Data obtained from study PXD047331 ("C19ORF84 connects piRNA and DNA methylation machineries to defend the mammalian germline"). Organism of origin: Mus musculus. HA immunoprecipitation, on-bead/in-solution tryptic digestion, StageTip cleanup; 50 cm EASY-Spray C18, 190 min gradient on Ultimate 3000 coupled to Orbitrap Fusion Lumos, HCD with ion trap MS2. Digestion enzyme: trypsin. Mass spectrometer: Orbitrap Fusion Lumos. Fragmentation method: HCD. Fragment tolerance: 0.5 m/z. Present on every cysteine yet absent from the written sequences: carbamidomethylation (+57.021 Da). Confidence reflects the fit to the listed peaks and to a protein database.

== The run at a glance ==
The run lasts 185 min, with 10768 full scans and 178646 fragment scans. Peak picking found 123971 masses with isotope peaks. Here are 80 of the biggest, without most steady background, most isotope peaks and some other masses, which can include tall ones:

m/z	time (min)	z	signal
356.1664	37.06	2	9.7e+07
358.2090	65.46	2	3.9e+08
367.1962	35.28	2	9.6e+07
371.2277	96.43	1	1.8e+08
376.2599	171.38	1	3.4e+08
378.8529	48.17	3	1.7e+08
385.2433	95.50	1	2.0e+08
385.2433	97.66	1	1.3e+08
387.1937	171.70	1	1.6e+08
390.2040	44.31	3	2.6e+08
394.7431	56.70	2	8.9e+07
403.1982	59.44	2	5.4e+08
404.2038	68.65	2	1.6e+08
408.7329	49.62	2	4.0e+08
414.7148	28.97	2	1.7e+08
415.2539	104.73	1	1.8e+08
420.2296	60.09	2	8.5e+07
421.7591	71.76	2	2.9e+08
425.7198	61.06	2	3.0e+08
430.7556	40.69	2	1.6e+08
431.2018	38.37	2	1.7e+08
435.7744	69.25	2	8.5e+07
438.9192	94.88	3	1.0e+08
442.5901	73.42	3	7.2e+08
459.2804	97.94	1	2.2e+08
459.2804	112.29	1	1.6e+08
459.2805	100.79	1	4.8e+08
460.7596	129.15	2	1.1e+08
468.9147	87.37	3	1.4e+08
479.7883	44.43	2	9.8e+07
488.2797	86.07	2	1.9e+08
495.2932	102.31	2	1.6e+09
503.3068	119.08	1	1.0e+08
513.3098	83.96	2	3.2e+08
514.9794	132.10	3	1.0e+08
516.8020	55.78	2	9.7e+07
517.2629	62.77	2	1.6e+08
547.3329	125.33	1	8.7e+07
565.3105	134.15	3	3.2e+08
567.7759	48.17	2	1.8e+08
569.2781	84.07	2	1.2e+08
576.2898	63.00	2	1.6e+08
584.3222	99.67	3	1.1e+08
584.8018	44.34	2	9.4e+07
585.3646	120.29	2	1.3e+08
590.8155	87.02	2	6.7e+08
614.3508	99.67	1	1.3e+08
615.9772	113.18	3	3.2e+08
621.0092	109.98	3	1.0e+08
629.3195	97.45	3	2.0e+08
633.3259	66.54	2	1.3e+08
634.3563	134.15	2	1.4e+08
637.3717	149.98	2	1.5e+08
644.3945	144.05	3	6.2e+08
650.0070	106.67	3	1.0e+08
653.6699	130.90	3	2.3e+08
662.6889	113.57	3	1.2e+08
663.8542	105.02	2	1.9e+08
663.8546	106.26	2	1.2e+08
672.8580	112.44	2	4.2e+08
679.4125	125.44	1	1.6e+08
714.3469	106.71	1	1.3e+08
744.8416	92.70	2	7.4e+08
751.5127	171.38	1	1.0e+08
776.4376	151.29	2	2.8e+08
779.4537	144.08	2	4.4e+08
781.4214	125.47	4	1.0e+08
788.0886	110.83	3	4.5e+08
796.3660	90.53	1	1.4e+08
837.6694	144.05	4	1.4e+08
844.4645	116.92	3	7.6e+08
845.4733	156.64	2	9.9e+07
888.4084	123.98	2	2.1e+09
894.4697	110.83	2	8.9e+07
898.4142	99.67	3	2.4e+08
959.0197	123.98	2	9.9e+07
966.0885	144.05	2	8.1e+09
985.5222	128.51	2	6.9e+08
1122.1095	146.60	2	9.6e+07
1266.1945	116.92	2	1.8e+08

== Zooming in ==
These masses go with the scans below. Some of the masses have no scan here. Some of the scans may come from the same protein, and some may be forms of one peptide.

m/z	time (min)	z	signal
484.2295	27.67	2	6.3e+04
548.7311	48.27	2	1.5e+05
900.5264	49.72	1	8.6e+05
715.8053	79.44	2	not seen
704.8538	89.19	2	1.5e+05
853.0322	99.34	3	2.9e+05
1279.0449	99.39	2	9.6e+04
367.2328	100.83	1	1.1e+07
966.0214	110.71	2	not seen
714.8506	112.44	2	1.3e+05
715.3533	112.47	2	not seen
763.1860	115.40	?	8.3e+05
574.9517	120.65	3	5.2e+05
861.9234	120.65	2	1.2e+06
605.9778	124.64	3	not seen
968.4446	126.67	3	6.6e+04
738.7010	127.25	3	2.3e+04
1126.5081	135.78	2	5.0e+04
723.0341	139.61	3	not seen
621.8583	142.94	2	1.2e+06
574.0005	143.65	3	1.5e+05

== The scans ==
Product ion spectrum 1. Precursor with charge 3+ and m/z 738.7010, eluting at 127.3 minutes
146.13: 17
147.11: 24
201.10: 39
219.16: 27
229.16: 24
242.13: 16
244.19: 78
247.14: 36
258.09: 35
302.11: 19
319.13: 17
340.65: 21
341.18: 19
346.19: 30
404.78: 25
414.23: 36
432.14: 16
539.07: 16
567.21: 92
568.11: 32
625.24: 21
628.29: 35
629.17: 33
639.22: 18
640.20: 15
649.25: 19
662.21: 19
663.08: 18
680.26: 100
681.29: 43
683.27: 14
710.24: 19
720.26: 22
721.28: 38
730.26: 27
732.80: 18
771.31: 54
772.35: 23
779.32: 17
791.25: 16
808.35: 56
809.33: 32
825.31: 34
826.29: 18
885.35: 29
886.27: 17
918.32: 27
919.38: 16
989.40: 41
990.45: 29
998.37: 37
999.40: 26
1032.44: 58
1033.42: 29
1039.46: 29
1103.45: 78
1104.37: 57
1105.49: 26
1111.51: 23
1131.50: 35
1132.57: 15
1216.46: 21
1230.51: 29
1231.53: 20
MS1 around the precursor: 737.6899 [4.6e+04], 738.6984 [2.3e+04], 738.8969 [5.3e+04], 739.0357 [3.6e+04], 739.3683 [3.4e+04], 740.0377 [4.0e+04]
Ions assigned: {"y(1)": 147.11, "y(2)": 244.19, "b(6)(2+)": 340.65, "b(7)(2+)": 404.78, "y(4)": 414.23, "b(5)": 567.21, "b(5) isotope": 568.11, "b(11)(2+)": 649.25, "b(6)-18": 662.21, "b(6)": 680.26, "b(6) isotope": 681.29, "parent-18(3+)": 732.80, "y(7)": 771.31, "y(7) isotope": 772.35, "b(7)-17": 791.25, "b(7)": 808.35, "b(7) isotope": 809.33, "y(8)": 918.32, "y(8) isotope": 919.38, "y(9)": 989.40, "y(9) isotope": 990.45, "b(8)": 998.37, "b(8) isotope": 999.40, "y(18)(2+)": 1039.46, "y(10)": 1103.45, "y(10) isotope": 1104.37, "b(9)": 1111.51, "y(11)": 1216.46}
Peptide call: HTDNVIQW[Trp->Kynurenin]LNAM[Oxidation]DEIGLPK
Probability: 90%

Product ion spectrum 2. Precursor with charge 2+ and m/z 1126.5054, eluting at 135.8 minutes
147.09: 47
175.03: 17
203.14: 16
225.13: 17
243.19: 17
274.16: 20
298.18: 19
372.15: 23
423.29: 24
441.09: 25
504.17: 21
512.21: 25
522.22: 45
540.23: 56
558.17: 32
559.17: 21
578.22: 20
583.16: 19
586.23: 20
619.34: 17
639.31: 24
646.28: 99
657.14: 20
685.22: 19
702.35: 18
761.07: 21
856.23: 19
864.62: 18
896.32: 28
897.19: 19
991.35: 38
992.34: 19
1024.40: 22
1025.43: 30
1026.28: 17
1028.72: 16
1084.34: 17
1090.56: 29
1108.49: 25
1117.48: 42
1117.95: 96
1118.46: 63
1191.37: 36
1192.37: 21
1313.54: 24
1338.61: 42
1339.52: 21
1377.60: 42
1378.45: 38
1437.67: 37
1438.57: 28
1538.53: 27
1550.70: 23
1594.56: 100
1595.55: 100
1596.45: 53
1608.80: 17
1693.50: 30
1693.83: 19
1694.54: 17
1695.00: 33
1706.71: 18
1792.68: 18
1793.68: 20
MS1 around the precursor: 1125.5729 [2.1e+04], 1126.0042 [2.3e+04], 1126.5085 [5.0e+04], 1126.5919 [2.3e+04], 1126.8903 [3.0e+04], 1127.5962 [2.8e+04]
Ions assigned: {"y(1)": 175.03, "b(2)-18": 225.13, "b(2)": 243.19, "b(3)": 372.15, "b(4)-18": 441.09, "b(5)-18": 540.23, "b(5)": 558.17, "b(6)-18": 639.31, "y(5)": 646.28, "b(6)": 657.14, "y(6)": 761.07, "b(8)-18": 856.23, "y(8)": 991.35, "y(8) isotope": 992.34, "y(9)": 1090.56, "parent-17(2+)": 1117.95, "y(10)": 1191.37, "y(10) isotope": 1192.37, "y(11)": 1377.60, "y(11) isotope": 1378.45, "y(13)": 1594.56, "y(13) isotope": 1595.55, "y(14)": 1693.50, "y(15)": 1792.68, "y(15) isotope": 1793.68}
Peptide call: ELESVVGCWTVDDDPLM[Oxidation]NR selected as M+1
Probability: 95%

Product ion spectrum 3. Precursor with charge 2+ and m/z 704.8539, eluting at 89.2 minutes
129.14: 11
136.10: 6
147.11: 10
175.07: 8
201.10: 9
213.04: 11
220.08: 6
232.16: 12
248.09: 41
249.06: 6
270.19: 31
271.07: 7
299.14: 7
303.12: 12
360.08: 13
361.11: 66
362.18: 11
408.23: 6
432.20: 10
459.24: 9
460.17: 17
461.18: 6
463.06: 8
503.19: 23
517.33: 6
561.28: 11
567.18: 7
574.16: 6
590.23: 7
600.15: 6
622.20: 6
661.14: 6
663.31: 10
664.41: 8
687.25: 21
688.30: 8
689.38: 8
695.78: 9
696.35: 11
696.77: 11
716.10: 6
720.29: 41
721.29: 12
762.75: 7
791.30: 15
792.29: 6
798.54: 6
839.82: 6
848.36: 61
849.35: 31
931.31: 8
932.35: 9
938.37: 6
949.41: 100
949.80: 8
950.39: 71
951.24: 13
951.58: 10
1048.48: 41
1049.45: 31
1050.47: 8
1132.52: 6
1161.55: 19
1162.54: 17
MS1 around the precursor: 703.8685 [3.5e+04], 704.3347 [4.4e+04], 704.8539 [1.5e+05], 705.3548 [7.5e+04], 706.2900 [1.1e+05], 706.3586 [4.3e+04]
Ions assigned: {"y(1)": 175.07, "a(2)": 220.08, "b(2)": 248.09, "y(2)": 303.12, "y(3)": 360.08, "b(3)": 361.11, "b(3) isotope": 362.18, "a(4)": 432.20, "y(4)": 459.24, "b(4)": 460.17, "b(4) isotope": 461.18, "b(5)": 561.28, "a(6)": 590.23, "b(6)-18": 600.15, "y(6)": 663.31, "parent-18(2+)": 695.78, "parent-17(2+)": 696.77, "y(7)": 720.29, "y(7) isotope": 721.29, "y(8)": 791.30, "y(8) isotope": 792.29, "y(9)": 848.36, "y(9) isotope": 849.35, "b(10)-18 or y(10)-17": 932.35, "y(10)": 949.41, "y(11)": 1048.48, "y(12)": 1161.55, "y(12) isotope": 1162.54}
Peptide call: SCLVTGAGGFVGQR
Probability: 99%

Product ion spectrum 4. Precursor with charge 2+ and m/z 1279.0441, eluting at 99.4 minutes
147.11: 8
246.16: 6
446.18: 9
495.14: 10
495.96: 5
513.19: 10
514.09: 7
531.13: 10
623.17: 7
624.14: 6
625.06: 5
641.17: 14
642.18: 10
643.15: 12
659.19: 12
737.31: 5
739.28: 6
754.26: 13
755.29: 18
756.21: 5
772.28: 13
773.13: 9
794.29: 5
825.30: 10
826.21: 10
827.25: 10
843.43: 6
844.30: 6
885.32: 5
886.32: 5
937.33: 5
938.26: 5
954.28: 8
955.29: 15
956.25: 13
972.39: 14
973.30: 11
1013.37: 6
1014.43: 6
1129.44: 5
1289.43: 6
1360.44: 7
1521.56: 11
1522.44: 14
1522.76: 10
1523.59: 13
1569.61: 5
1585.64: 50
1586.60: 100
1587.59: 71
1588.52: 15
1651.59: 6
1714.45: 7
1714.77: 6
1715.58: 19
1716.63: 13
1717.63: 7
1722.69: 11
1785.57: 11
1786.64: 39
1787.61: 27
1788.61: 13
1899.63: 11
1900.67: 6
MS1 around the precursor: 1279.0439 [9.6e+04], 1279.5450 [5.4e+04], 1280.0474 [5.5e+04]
Ions assigned: {"y(2)": 246.16, "y(4)": 446.18, "b(5)-18": 513.19, "b(5)": 531.13, "b(6)-18": 641.17, "b(6)": 659.19, "b(7)-18": 754.26, "b(7)-17": 755.29, "b(7)-17 isotope": 756.21, "b(7)": 772.28, "b(8)-18": 825.30, "b(8)": 843.43, "y(7)": 885.32, "b(9)-18": 954.28, "b(9)-17": 955.29, "b(9)": 972.39, "y(8)": 1013.37, "y(17)(2+)": 1014.43, "y(13)": 1585.64, "y(14)": 1714.77, "y(15)": 1785.57}
Peptide call: EGENTQIAEPEACDQM[Oxidation]YESLAR
Probability: 90%

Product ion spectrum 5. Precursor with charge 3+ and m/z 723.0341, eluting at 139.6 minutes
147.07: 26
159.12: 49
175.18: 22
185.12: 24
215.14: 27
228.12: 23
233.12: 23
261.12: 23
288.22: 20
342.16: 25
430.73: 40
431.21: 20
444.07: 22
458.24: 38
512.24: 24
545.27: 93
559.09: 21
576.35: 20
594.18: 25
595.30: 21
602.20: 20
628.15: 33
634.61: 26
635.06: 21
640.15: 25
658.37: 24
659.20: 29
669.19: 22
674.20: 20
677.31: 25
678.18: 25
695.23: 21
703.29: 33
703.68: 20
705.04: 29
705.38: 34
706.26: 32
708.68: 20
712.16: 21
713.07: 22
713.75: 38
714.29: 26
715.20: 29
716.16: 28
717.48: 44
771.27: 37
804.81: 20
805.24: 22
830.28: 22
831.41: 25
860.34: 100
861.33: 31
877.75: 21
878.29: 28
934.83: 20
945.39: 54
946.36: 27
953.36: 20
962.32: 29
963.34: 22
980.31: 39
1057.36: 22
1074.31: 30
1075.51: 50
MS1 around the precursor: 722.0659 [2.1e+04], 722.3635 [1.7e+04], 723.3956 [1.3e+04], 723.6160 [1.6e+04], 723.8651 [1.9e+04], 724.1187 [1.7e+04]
Ions assigned: {"y(2)": 288.22, "y(4)": 458.24, "y(5)": 545.27, "y(11)(2+)": 594.18, "y(6)": 658.37, "b(12)(2+)": 669.19, "b(6)-18": 703.29, "y(8)": 830.28, "y(9)": 945.39, "y(9) isotope": 946.36, "b(9)-18": 962.32, "b(9)-18 isotope": 963.34, "b(9)": 980.31, "y(10)-17": 1057.36, "y(10)": 1074.31}
Peptide call: EILDHLDGSIEDDGLSGLLR
Probability: 99%

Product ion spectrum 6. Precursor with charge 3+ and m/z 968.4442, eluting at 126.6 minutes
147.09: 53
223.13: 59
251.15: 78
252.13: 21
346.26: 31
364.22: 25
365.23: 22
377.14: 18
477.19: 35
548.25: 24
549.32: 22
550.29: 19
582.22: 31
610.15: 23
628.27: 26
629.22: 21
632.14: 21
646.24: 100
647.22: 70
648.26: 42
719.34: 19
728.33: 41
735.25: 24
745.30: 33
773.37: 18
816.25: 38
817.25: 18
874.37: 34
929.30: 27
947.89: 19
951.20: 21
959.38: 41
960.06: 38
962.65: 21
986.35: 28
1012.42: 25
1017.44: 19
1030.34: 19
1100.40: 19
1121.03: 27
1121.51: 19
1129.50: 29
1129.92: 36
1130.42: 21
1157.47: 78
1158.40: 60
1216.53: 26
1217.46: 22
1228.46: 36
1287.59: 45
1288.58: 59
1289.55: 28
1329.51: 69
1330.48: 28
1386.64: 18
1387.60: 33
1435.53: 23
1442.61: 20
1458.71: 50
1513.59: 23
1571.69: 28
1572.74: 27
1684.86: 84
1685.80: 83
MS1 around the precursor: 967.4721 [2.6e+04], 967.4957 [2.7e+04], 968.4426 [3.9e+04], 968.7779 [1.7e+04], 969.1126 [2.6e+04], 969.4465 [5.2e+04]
Ions assigned: {"y(3)": 377.14, "b(7)-18": 628.27, "b(7)": 646.24, "y(6)": 728.33, "b(18)(2+)": 874.37, "b(20)(2+)": 959.38, "parent-18(3+)": 962.65, "y(8)": 986.35, "y(9)": 1100.40, "y(21)(2+)": 1129.92, "y(10)": 1157.47, "y(10) isotope": 1158.40, "y(11)": 1228.46, "y(12)": 1329.51, "y(12) isotope": 1330.48, "y(13)": 1442.61, "y(14)": 1513.59}
Peptide call: M[Oxidation]GPSSAVPGDSM[Oxidation]QLAITAGNEEGFFTTR
Probability: 90%

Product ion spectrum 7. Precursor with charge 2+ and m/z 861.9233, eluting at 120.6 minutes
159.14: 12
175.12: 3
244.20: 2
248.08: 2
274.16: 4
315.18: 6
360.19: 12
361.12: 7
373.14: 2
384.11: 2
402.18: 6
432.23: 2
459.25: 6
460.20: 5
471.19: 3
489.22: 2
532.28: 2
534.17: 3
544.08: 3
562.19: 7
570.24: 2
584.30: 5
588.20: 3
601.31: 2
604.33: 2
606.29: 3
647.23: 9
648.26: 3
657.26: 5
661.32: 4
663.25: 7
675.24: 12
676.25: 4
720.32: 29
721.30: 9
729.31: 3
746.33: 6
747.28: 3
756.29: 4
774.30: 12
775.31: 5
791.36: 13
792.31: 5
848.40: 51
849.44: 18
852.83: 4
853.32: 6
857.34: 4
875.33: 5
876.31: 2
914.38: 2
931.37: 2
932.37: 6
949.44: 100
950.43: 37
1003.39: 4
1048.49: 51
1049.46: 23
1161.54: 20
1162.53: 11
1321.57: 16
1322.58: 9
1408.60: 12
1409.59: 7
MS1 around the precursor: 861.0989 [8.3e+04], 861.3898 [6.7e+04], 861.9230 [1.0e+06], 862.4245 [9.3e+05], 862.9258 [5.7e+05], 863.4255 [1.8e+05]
Compared with scan 3, the neutral mass is about 314.14 Da heavier. Recurring here: scan 3's y(4), y(6), y(7), y(8), y(9), y(10), y(11) and y(12). Shifted by that mass: scan 3's b(2) to 562.19 (b(5) here), b(3) to 675.24 (b(6) here), b(4) to 774.30 (b(7) here), b(5) to 875.33 (b(8) here).
Ions assigned: {"immonium W": 159.14, "y(1)": 175.12, "b(3)": 315.18, "y(3)": 360.19, "b(4)-18": 384.11, "b(4)": 402.18, "y(4)": 459.25, "a(5)": 534.17, "b(5)-18": 544.08, "b(5)": 562.19, "y(5)-18": 588.20, "y(5)": 606.29, "a(6)": 647.23, "b(6)-18": 657.26, "y(13)(2+)": 661.32, "y(6)": 663.25, "b(6)": 675.24, "b(6) isotope": 676.25, "y(7)": 720.32, "y(7) isotope": 721.30, "a(7)": 746.33, "b(7)-18": 756.29, "b(7)": 774.30, "b(7) isotope": 775.31, "y(8)": 791.36, "y(8) isotope": 792.31, "y(9)": 848.40, "y(9) isotope": 849.44, "parent-18(2+)": 852.83, "b(8)-18": 857.34, "b(8)": 875.33, "b(8) isotope": 876.31, "b(9)-18": 914.38, "y(10)-18": 931.37, "y(10)": 949.44, "y(10) isotope": 950.43, "b(10)": 1003.39, "y(11)": 1048.49, "y(11) isotope": 1049.46, "y(12)": 1161.54, "y(12) isotope": 1162.53, "y(13)": 1321.57, "y(13) isotope": 1322.58, "y(14)": 1408.60, "y(14) isotope": 1409.59}
Peptide call: AGWSCLVTGAGGFVGQR
Probability: 99%

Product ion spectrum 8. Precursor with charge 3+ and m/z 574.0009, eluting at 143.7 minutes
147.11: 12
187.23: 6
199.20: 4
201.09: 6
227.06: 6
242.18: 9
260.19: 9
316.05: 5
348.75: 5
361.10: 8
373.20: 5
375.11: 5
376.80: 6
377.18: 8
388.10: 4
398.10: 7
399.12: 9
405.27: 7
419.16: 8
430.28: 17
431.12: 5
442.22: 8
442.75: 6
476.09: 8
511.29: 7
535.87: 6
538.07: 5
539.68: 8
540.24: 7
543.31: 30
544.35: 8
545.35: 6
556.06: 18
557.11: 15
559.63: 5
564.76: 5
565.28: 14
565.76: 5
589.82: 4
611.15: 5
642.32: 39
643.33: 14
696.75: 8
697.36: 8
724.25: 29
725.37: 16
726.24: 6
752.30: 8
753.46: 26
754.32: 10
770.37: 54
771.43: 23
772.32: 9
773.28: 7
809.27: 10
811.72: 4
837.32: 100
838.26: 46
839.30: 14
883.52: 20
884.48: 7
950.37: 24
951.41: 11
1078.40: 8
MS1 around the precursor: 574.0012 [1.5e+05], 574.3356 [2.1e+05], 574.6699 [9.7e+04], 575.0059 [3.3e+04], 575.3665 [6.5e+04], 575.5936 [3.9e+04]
Ions assigned: {"y(1)": 147.11, "y(3)(2+)": 187.23, "y(2)-18": 242.18, "y(2)": 260.19, "y(3)": 373.20, "b(3)": 399.12, "b(7)(2+)": 419.16, "y(4)": 430.28, "y(4) isotope": 431.12, "y(8)(2+)": 442.22, "b(8)(2+)": 476.09, "b(9)(2+)": 539.68, "y(5)": 543.31, "y(5) isotope": 544.35, "b(5)": 611.15, "y(6)": 642.32, "y(6) isotope": 643.33, "b(6)": 724.25, "b(6) isotope": 725.37, "y(7)-17": 753.46, "y(7)-17 isotope": 754.32, "y(7)": 770.37, "y(7) isotope": 771.43, "b(7)": 837.32, "b(7) isotope": 838.26, "y(8)": 883.52, "y(8) isotope": 884.48, "b(8)": 950.37, "b(8) isotope": 951.41, "b(9)": 1078.40}
Peptide call: M[Oxidation]NHPDLLIQVLGILK
Probability: 99%

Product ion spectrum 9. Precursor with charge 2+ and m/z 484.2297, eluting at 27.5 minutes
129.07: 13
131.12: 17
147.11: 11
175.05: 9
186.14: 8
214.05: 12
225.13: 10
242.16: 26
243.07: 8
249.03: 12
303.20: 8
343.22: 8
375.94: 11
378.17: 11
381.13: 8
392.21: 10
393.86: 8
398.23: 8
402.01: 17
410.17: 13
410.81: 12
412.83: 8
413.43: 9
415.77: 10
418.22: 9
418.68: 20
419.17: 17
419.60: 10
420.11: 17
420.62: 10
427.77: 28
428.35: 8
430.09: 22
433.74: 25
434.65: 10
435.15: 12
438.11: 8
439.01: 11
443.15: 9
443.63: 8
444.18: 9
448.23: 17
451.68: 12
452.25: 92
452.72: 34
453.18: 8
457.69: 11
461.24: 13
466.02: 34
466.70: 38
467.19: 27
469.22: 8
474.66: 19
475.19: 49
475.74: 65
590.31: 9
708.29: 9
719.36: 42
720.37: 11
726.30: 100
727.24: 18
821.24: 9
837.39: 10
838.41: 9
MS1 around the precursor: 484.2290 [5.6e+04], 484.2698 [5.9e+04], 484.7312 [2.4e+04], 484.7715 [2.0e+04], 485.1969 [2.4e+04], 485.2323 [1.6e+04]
Ions assigned: {"y(1)": 175.05, "b(2)": 249.03, "y(2)": 303.20, "b(3)": 378.17, "y(7)(2+)": 433.74, "y(4)": 461.24, "parent-18(2+)": 475.19, "y(5)": 590.31, "y(6)": 719.36, "y(6) isotope": 720.37}
Peptide call: TM[Oxidation]EEASKR
Probability: 99%

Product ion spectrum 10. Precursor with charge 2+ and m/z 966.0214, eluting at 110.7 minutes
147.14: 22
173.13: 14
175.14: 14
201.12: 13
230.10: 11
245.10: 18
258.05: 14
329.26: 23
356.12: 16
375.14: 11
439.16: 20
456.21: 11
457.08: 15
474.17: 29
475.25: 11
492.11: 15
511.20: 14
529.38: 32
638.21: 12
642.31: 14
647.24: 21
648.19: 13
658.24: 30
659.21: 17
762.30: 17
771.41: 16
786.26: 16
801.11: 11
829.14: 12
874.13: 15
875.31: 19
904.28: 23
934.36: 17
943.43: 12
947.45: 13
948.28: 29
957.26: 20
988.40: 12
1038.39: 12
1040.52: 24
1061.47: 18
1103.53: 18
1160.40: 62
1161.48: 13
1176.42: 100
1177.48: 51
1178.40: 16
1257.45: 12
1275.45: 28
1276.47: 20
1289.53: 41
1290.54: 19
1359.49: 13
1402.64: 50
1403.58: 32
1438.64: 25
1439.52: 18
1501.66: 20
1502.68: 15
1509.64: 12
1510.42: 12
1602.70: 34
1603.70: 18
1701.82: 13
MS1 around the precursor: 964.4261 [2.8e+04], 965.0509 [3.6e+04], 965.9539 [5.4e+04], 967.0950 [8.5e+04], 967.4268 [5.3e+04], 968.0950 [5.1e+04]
Ions assigned: {"y(1)": 175.14, "b(2)": 230.10, "b(3)": 329.26, "b(5)-18": 511.20, "b(5)": 529.38, "b(6)": 642.31, "y(5)": 647.24, "y(6)": 762.30, "b(7)": 771.41, "y(7)": 875.31, "b(9)": 943.43, "parent-18(2+)": 957.26, "y(8)": 988.40, "y(9)": 1103.53, "y(10)": 1160.40, "y(10) isotope": 1161.48, "y(11)": 1289.53, "y(11) isotope": 1290.54, "y(12)": 1402.64, "y(12) isotope": 1403.58, "y(13)": 1501.66, "y(13) isotope": 1502.68, "y(14)": 1602.70, "y(14) isotope": 1603.70, "y(15)": 1701.82}
Peptide call: TKVTVLEGDILDAQCLR
Probability: 99%

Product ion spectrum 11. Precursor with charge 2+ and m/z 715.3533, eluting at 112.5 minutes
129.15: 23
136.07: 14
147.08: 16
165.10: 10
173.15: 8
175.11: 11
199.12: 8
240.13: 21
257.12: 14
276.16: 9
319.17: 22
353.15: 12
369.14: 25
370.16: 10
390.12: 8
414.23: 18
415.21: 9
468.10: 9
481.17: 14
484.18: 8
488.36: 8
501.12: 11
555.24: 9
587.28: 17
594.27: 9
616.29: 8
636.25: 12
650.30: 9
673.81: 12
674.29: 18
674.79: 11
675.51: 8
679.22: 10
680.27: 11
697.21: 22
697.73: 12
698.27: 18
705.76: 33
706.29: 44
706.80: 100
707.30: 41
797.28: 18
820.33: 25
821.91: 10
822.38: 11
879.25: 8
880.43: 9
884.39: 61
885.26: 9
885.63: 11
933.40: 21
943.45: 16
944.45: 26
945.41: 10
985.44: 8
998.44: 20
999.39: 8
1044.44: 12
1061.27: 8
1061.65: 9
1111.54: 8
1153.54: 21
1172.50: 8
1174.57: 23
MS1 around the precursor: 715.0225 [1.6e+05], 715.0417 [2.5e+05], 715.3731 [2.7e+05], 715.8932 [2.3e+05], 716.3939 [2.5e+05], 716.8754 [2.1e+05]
Ions assigned: {"y(1)": 175.11, "b(2)-17": 240.13, "b(2)": 257.12, "b(3)-17": 369.14, "y(3)": 390.12, "b(4)-17": 468.10, "y(5)": 650.30, "parent-18(2+)": 706.29, "parent-17(2+)": 706.80, "y(6)": 797.28, "y(7)": 944.45, "y(7) isotope": 945.41, "y(9)": 1172.50}
Peptide call: QQEVFM[Oxidation]FLTNR selected as M+1
Probability: 99%

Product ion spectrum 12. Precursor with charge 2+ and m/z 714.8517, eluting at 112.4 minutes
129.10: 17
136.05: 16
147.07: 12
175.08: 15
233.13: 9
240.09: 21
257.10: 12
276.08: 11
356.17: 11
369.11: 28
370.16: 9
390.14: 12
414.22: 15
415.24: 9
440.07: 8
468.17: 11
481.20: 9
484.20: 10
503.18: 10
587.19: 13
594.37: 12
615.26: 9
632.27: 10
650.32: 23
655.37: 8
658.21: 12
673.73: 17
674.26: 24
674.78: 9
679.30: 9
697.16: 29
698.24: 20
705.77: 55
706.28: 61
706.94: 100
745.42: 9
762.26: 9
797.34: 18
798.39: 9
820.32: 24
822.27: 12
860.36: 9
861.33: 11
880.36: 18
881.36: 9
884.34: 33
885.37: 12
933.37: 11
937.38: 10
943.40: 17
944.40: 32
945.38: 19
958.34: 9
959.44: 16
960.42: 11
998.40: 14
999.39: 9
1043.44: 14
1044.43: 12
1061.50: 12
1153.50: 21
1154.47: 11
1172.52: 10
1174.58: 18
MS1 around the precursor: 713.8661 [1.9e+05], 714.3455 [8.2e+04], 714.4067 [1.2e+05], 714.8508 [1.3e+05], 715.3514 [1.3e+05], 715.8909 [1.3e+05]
Ions assigned: {"y(1)": 175.08, "b(2)-17": 240.09, "b(2)": 257.10, "b(3)-17": 369.11, "b(3)-17 isotope": 370.16, "y(3)": 390.14, "b(4)-17": 468.17, "y(4)": 503.18, "b(5)-17": 615.26, "b(5)": 632.27, "y(5)": 650.32, "parent-18(2+)": 706.28, "b(6)-17": 762.26, "y(6)": 797.34, "y(6) isotope": 798.39, "y(7)": 944.40, "y(7) isotope": 945.38, "y(8)": 1043.44, "y(9)": 1172.52}
Peptide call: QQEVFM[Oxidation]FLTNR
Probability: 99%

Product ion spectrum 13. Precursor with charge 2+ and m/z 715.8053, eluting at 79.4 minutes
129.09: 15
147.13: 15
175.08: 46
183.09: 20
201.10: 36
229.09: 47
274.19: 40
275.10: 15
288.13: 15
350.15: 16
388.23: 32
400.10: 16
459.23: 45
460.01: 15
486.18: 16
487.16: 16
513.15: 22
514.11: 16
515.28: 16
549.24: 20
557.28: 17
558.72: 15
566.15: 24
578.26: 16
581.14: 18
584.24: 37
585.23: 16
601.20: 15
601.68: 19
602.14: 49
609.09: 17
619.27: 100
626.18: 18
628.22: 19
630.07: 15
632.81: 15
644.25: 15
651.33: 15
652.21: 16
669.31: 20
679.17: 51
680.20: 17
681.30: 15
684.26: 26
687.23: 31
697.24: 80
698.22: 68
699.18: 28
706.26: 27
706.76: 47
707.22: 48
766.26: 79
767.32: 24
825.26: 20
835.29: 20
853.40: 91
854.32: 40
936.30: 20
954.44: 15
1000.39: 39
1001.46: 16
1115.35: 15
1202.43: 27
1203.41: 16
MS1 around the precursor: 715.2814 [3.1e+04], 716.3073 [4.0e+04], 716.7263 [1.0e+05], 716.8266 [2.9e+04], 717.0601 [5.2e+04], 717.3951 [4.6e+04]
Ions assigned: {"y(1)": 175.08, "a(2)": 201.10, "b(2)": 229.09, "y(2)": 274.19, "a(3)": 288.13, "y(3)": 388.23, "y(4)": 459.23, "b(5)": 578.26, "y(5)-18": 601.20, "y(10)(2+)": 601.68, "y(5)": 619.27, "parent-18(2+)": 707.22, "y(6)": 766.26, "y(6) isotope": 767.32, "y(7)": 853.40, "y(7) isotope": 854.32, "y(8)": 1000.39, "y(8) isotope": 1001.46, "y(9)": 1115.35, "y(10)": 1202.43, "y(10) isotope": 1203.41}
Peptide call: LDSDM[Oxidation]SFCANVR
Probability: 99%

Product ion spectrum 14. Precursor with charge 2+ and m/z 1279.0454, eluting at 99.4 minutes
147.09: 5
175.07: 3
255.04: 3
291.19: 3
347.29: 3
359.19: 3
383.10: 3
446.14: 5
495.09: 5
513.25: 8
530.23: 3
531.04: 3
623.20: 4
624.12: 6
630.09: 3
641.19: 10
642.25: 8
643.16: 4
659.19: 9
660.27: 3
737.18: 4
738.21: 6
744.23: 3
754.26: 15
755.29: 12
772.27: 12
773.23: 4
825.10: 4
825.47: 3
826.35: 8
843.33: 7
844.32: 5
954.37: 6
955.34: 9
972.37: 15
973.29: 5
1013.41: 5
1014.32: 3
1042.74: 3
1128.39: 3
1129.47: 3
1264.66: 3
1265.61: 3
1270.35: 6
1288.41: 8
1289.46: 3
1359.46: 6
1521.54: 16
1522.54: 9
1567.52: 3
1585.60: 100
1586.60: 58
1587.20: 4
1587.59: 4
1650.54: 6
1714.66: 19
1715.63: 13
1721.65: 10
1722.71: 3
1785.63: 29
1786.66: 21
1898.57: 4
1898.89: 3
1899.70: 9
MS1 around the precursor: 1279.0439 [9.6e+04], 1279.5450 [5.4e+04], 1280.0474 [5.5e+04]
Same precursor as scan 4 and at about the same time. The peaks in common include that scan's b(7), b(8), b(9), y(4), y(8), y(13), y(14) and y(15).
Ions assigned: {"y(1)": 175.07, "y(3)": 359.19, "y(4)": 446.14, "b(5)-18": 513.25, "b(6)-18": 641.19, "b(6)": 659.19, "b(6) isotope": 660.27, "y(6)": 738.21, "a(7)": 744.23, "b(7)-18": 754.26, "b(7)": 772.27, "b(7) isotope": 773.23, "b(8)-17": 826.35, "b(8)": 843.33, "b(8) isotope": 844.32, "b(9)-18": 954.37, "b(9)-17": 955.34, "b(9)": 972.37, "b(9) isotope": 973.29, "y(8)": 1013.41, "y(8) isotope": 1014.32, "y(9)": 1128.39, "y(10)": 1288.41, "y(10) isotope": 1289.46, "y(11)": 1359.46, "y(13)-18": 1567.52, "y(13)": 1585.60, "y(13) isotope": 1586.60, "y(14)": 1714.66, "y(14) isotope": 1715.63, "y(15)": 1785.63, "y(15) isotope": 1786.66, "y(16)": 1898.89}
Peptide call: EGENTQIAEPEACDQM[Oxidation]YESLAR
Probability: 99%

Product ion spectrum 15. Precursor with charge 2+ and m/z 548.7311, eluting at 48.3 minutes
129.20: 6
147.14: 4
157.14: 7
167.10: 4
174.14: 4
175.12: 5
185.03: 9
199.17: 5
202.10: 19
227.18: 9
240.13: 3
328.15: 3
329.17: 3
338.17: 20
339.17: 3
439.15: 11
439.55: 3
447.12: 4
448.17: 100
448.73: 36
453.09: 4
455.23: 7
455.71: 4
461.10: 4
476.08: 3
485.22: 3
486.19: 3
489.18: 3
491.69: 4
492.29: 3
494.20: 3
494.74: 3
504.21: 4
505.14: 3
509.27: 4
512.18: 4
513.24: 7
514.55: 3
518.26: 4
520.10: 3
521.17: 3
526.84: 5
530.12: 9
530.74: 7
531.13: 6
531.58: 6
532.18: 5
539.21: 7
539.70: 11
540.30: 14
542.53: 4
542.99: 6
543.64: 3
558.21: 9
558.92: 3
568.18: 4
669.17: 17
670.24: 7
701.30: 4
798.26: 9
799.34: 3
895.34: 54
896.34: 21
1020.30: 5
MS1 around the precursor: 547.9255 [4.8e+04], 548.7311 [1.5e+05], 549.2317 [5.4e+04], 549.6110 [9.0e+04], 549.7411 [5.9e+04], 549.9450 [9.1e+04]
Ions assigned: {"y(1)-18": 157.14, "a(2)": 174.14, "y(1)": 175.12, "b(2)-17": 185.03, "b(2)": 202.10, "y(2)": 338.17, "y(7)-18(2+)": 439.15, "y(7)(2+)": 448.17, "y(3)": 453.09, "b(5)-17": 512.18, "parent-18(2+)": 539.70, "y(4)": 568.18, "y(5)": 669.17, "y(5) isotope": 670.24, "y(6)": 798.26, "y(6) isotope": 799.34, "y(7)": 895.34, "y(7) isotope": 896.34}
Peptide call: SNPETDDYR
Probability: 99%

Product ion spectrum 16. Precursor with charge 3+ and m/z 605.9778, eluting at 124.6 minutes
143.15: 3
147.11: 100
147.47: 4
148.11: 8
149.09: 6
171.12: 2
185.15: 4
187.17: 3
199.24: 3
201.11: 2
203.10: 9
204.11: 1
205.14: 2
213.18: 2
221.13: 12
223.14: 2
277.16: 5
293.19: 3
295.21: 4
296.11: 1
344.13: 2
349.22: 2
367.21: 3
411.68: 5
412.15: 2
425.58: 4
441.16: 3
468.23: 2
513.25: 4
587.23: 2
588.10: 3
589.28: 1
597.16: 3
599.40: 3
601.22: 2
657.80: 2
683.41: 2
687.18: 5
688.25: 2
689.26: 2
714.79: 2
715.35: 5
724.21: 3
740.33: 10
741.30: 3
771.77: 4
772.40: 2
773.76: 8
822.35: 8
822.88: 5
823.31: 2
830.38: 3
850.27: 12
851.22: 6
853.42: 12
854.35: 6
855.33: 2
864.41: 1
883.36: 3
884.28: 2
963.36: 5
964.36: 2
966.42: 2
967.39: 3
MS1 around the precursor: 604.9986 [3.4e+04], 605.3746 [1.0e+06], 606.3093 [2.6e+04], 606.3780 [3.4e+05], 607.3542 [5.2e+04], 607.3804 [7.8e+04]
Ions assigned: {"y(1)": 147.11, "b(2)": 205.14, "y(2)-17": 277.16, "b(7)(2+)": 425.58, "b(4)-17": 441.16, "b(6)": 687.18, "b(6) isotope": 688.25, "y(6)": 740.33, "y(6) isotope": 741.30, "b(7)": 850.27, "b(7) isotope": 851.22, "y(7)": 853.42, "y(7) isotope": 854.35, "b(8)": 963.36, "b(8) isotope": 964.36}
Peptide call: M[Oxidation]GRPDNYIIGFELFK
Probability: 95%

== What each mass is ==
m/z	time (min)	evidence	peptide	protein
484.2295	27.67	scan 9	TM[Oxidation]EEASKR	Nmt1
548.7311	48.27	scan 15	SNPETDDYR	Scfd1
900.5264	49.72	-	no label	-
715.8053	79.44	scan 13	LDSDM[Oxidation]SFCANVR	Plod1
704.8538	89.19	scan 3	SCLVTGAGGFVGQR	Hsd3b1
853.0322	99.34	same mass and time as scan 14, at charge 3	EGENTQIAEPEACDQM[Oxidation]YESLAR	Uqcc2
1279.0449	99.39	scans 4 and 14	EGENTQIAEPEACDQM[Oxidation]YESLAR	Uqcc2
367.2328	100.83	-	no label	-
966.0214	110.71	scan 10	TKVTVLEGDILDAQCLR	Hsd3b1
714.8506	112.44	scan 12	QQEVFM[Oxidation]FLTNR	Plod1
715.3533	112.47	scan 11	QQEVFM[Oxidation]FLTNR selected as M+1	Plod1
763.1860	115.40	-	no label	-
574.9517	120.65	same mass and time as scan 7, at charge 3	AGWSCLVTGAGGFVGQR	Hsd3b1
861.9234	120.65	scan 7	AGWSCLVTGAGGFVGQR	Hsd3b1
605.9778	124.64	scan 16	M[Oxidation]GRPDNYIIGFELFK	Capn6
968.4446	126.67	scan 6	M[Oxidation]GPSSAVPGDSM[Oxidation]QLAITAGNEEGFFTTR	Fbln1
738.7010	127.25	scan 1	HTDNVIQW[Trp->Kynurenin]LNAM[Oxidation]DEIGLPK	Iqgap1
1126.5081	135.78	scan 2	ELESVVGCWTVDDDPLM[Oxidation]NR selected as M+1	Capn6
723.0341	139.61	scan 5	EILDHLDGSIEDDGLSGLLR	Usp34
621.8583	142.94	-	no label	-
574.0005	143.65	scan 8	M[Oxidation]NHPDLLIQVLGILK	Tut4

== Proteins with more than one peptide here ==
- Scans 2 and 16: 2 peptides of Calpain-6 (Capn6, O35646). These scans cover residues 352-370 and 413-427 of its 641 residues.
- Scans 3, 7 and 10: 3 peptides of 3 beta-hydroxysteroid dehydrogenase/Delta 5-->4-isomerase type 1 (Hsd3b1, P24815). These scans cover residues 2-18 and 54-70 of its 373 residues.
- Scans 11, 12 and 13: 2 peptides of Procollagen-lysine,2-oxoglutarate 5-dioxygenase 1 (Plod1, Q9R0E2). These scans cover residues 478-500 of its 728 residues.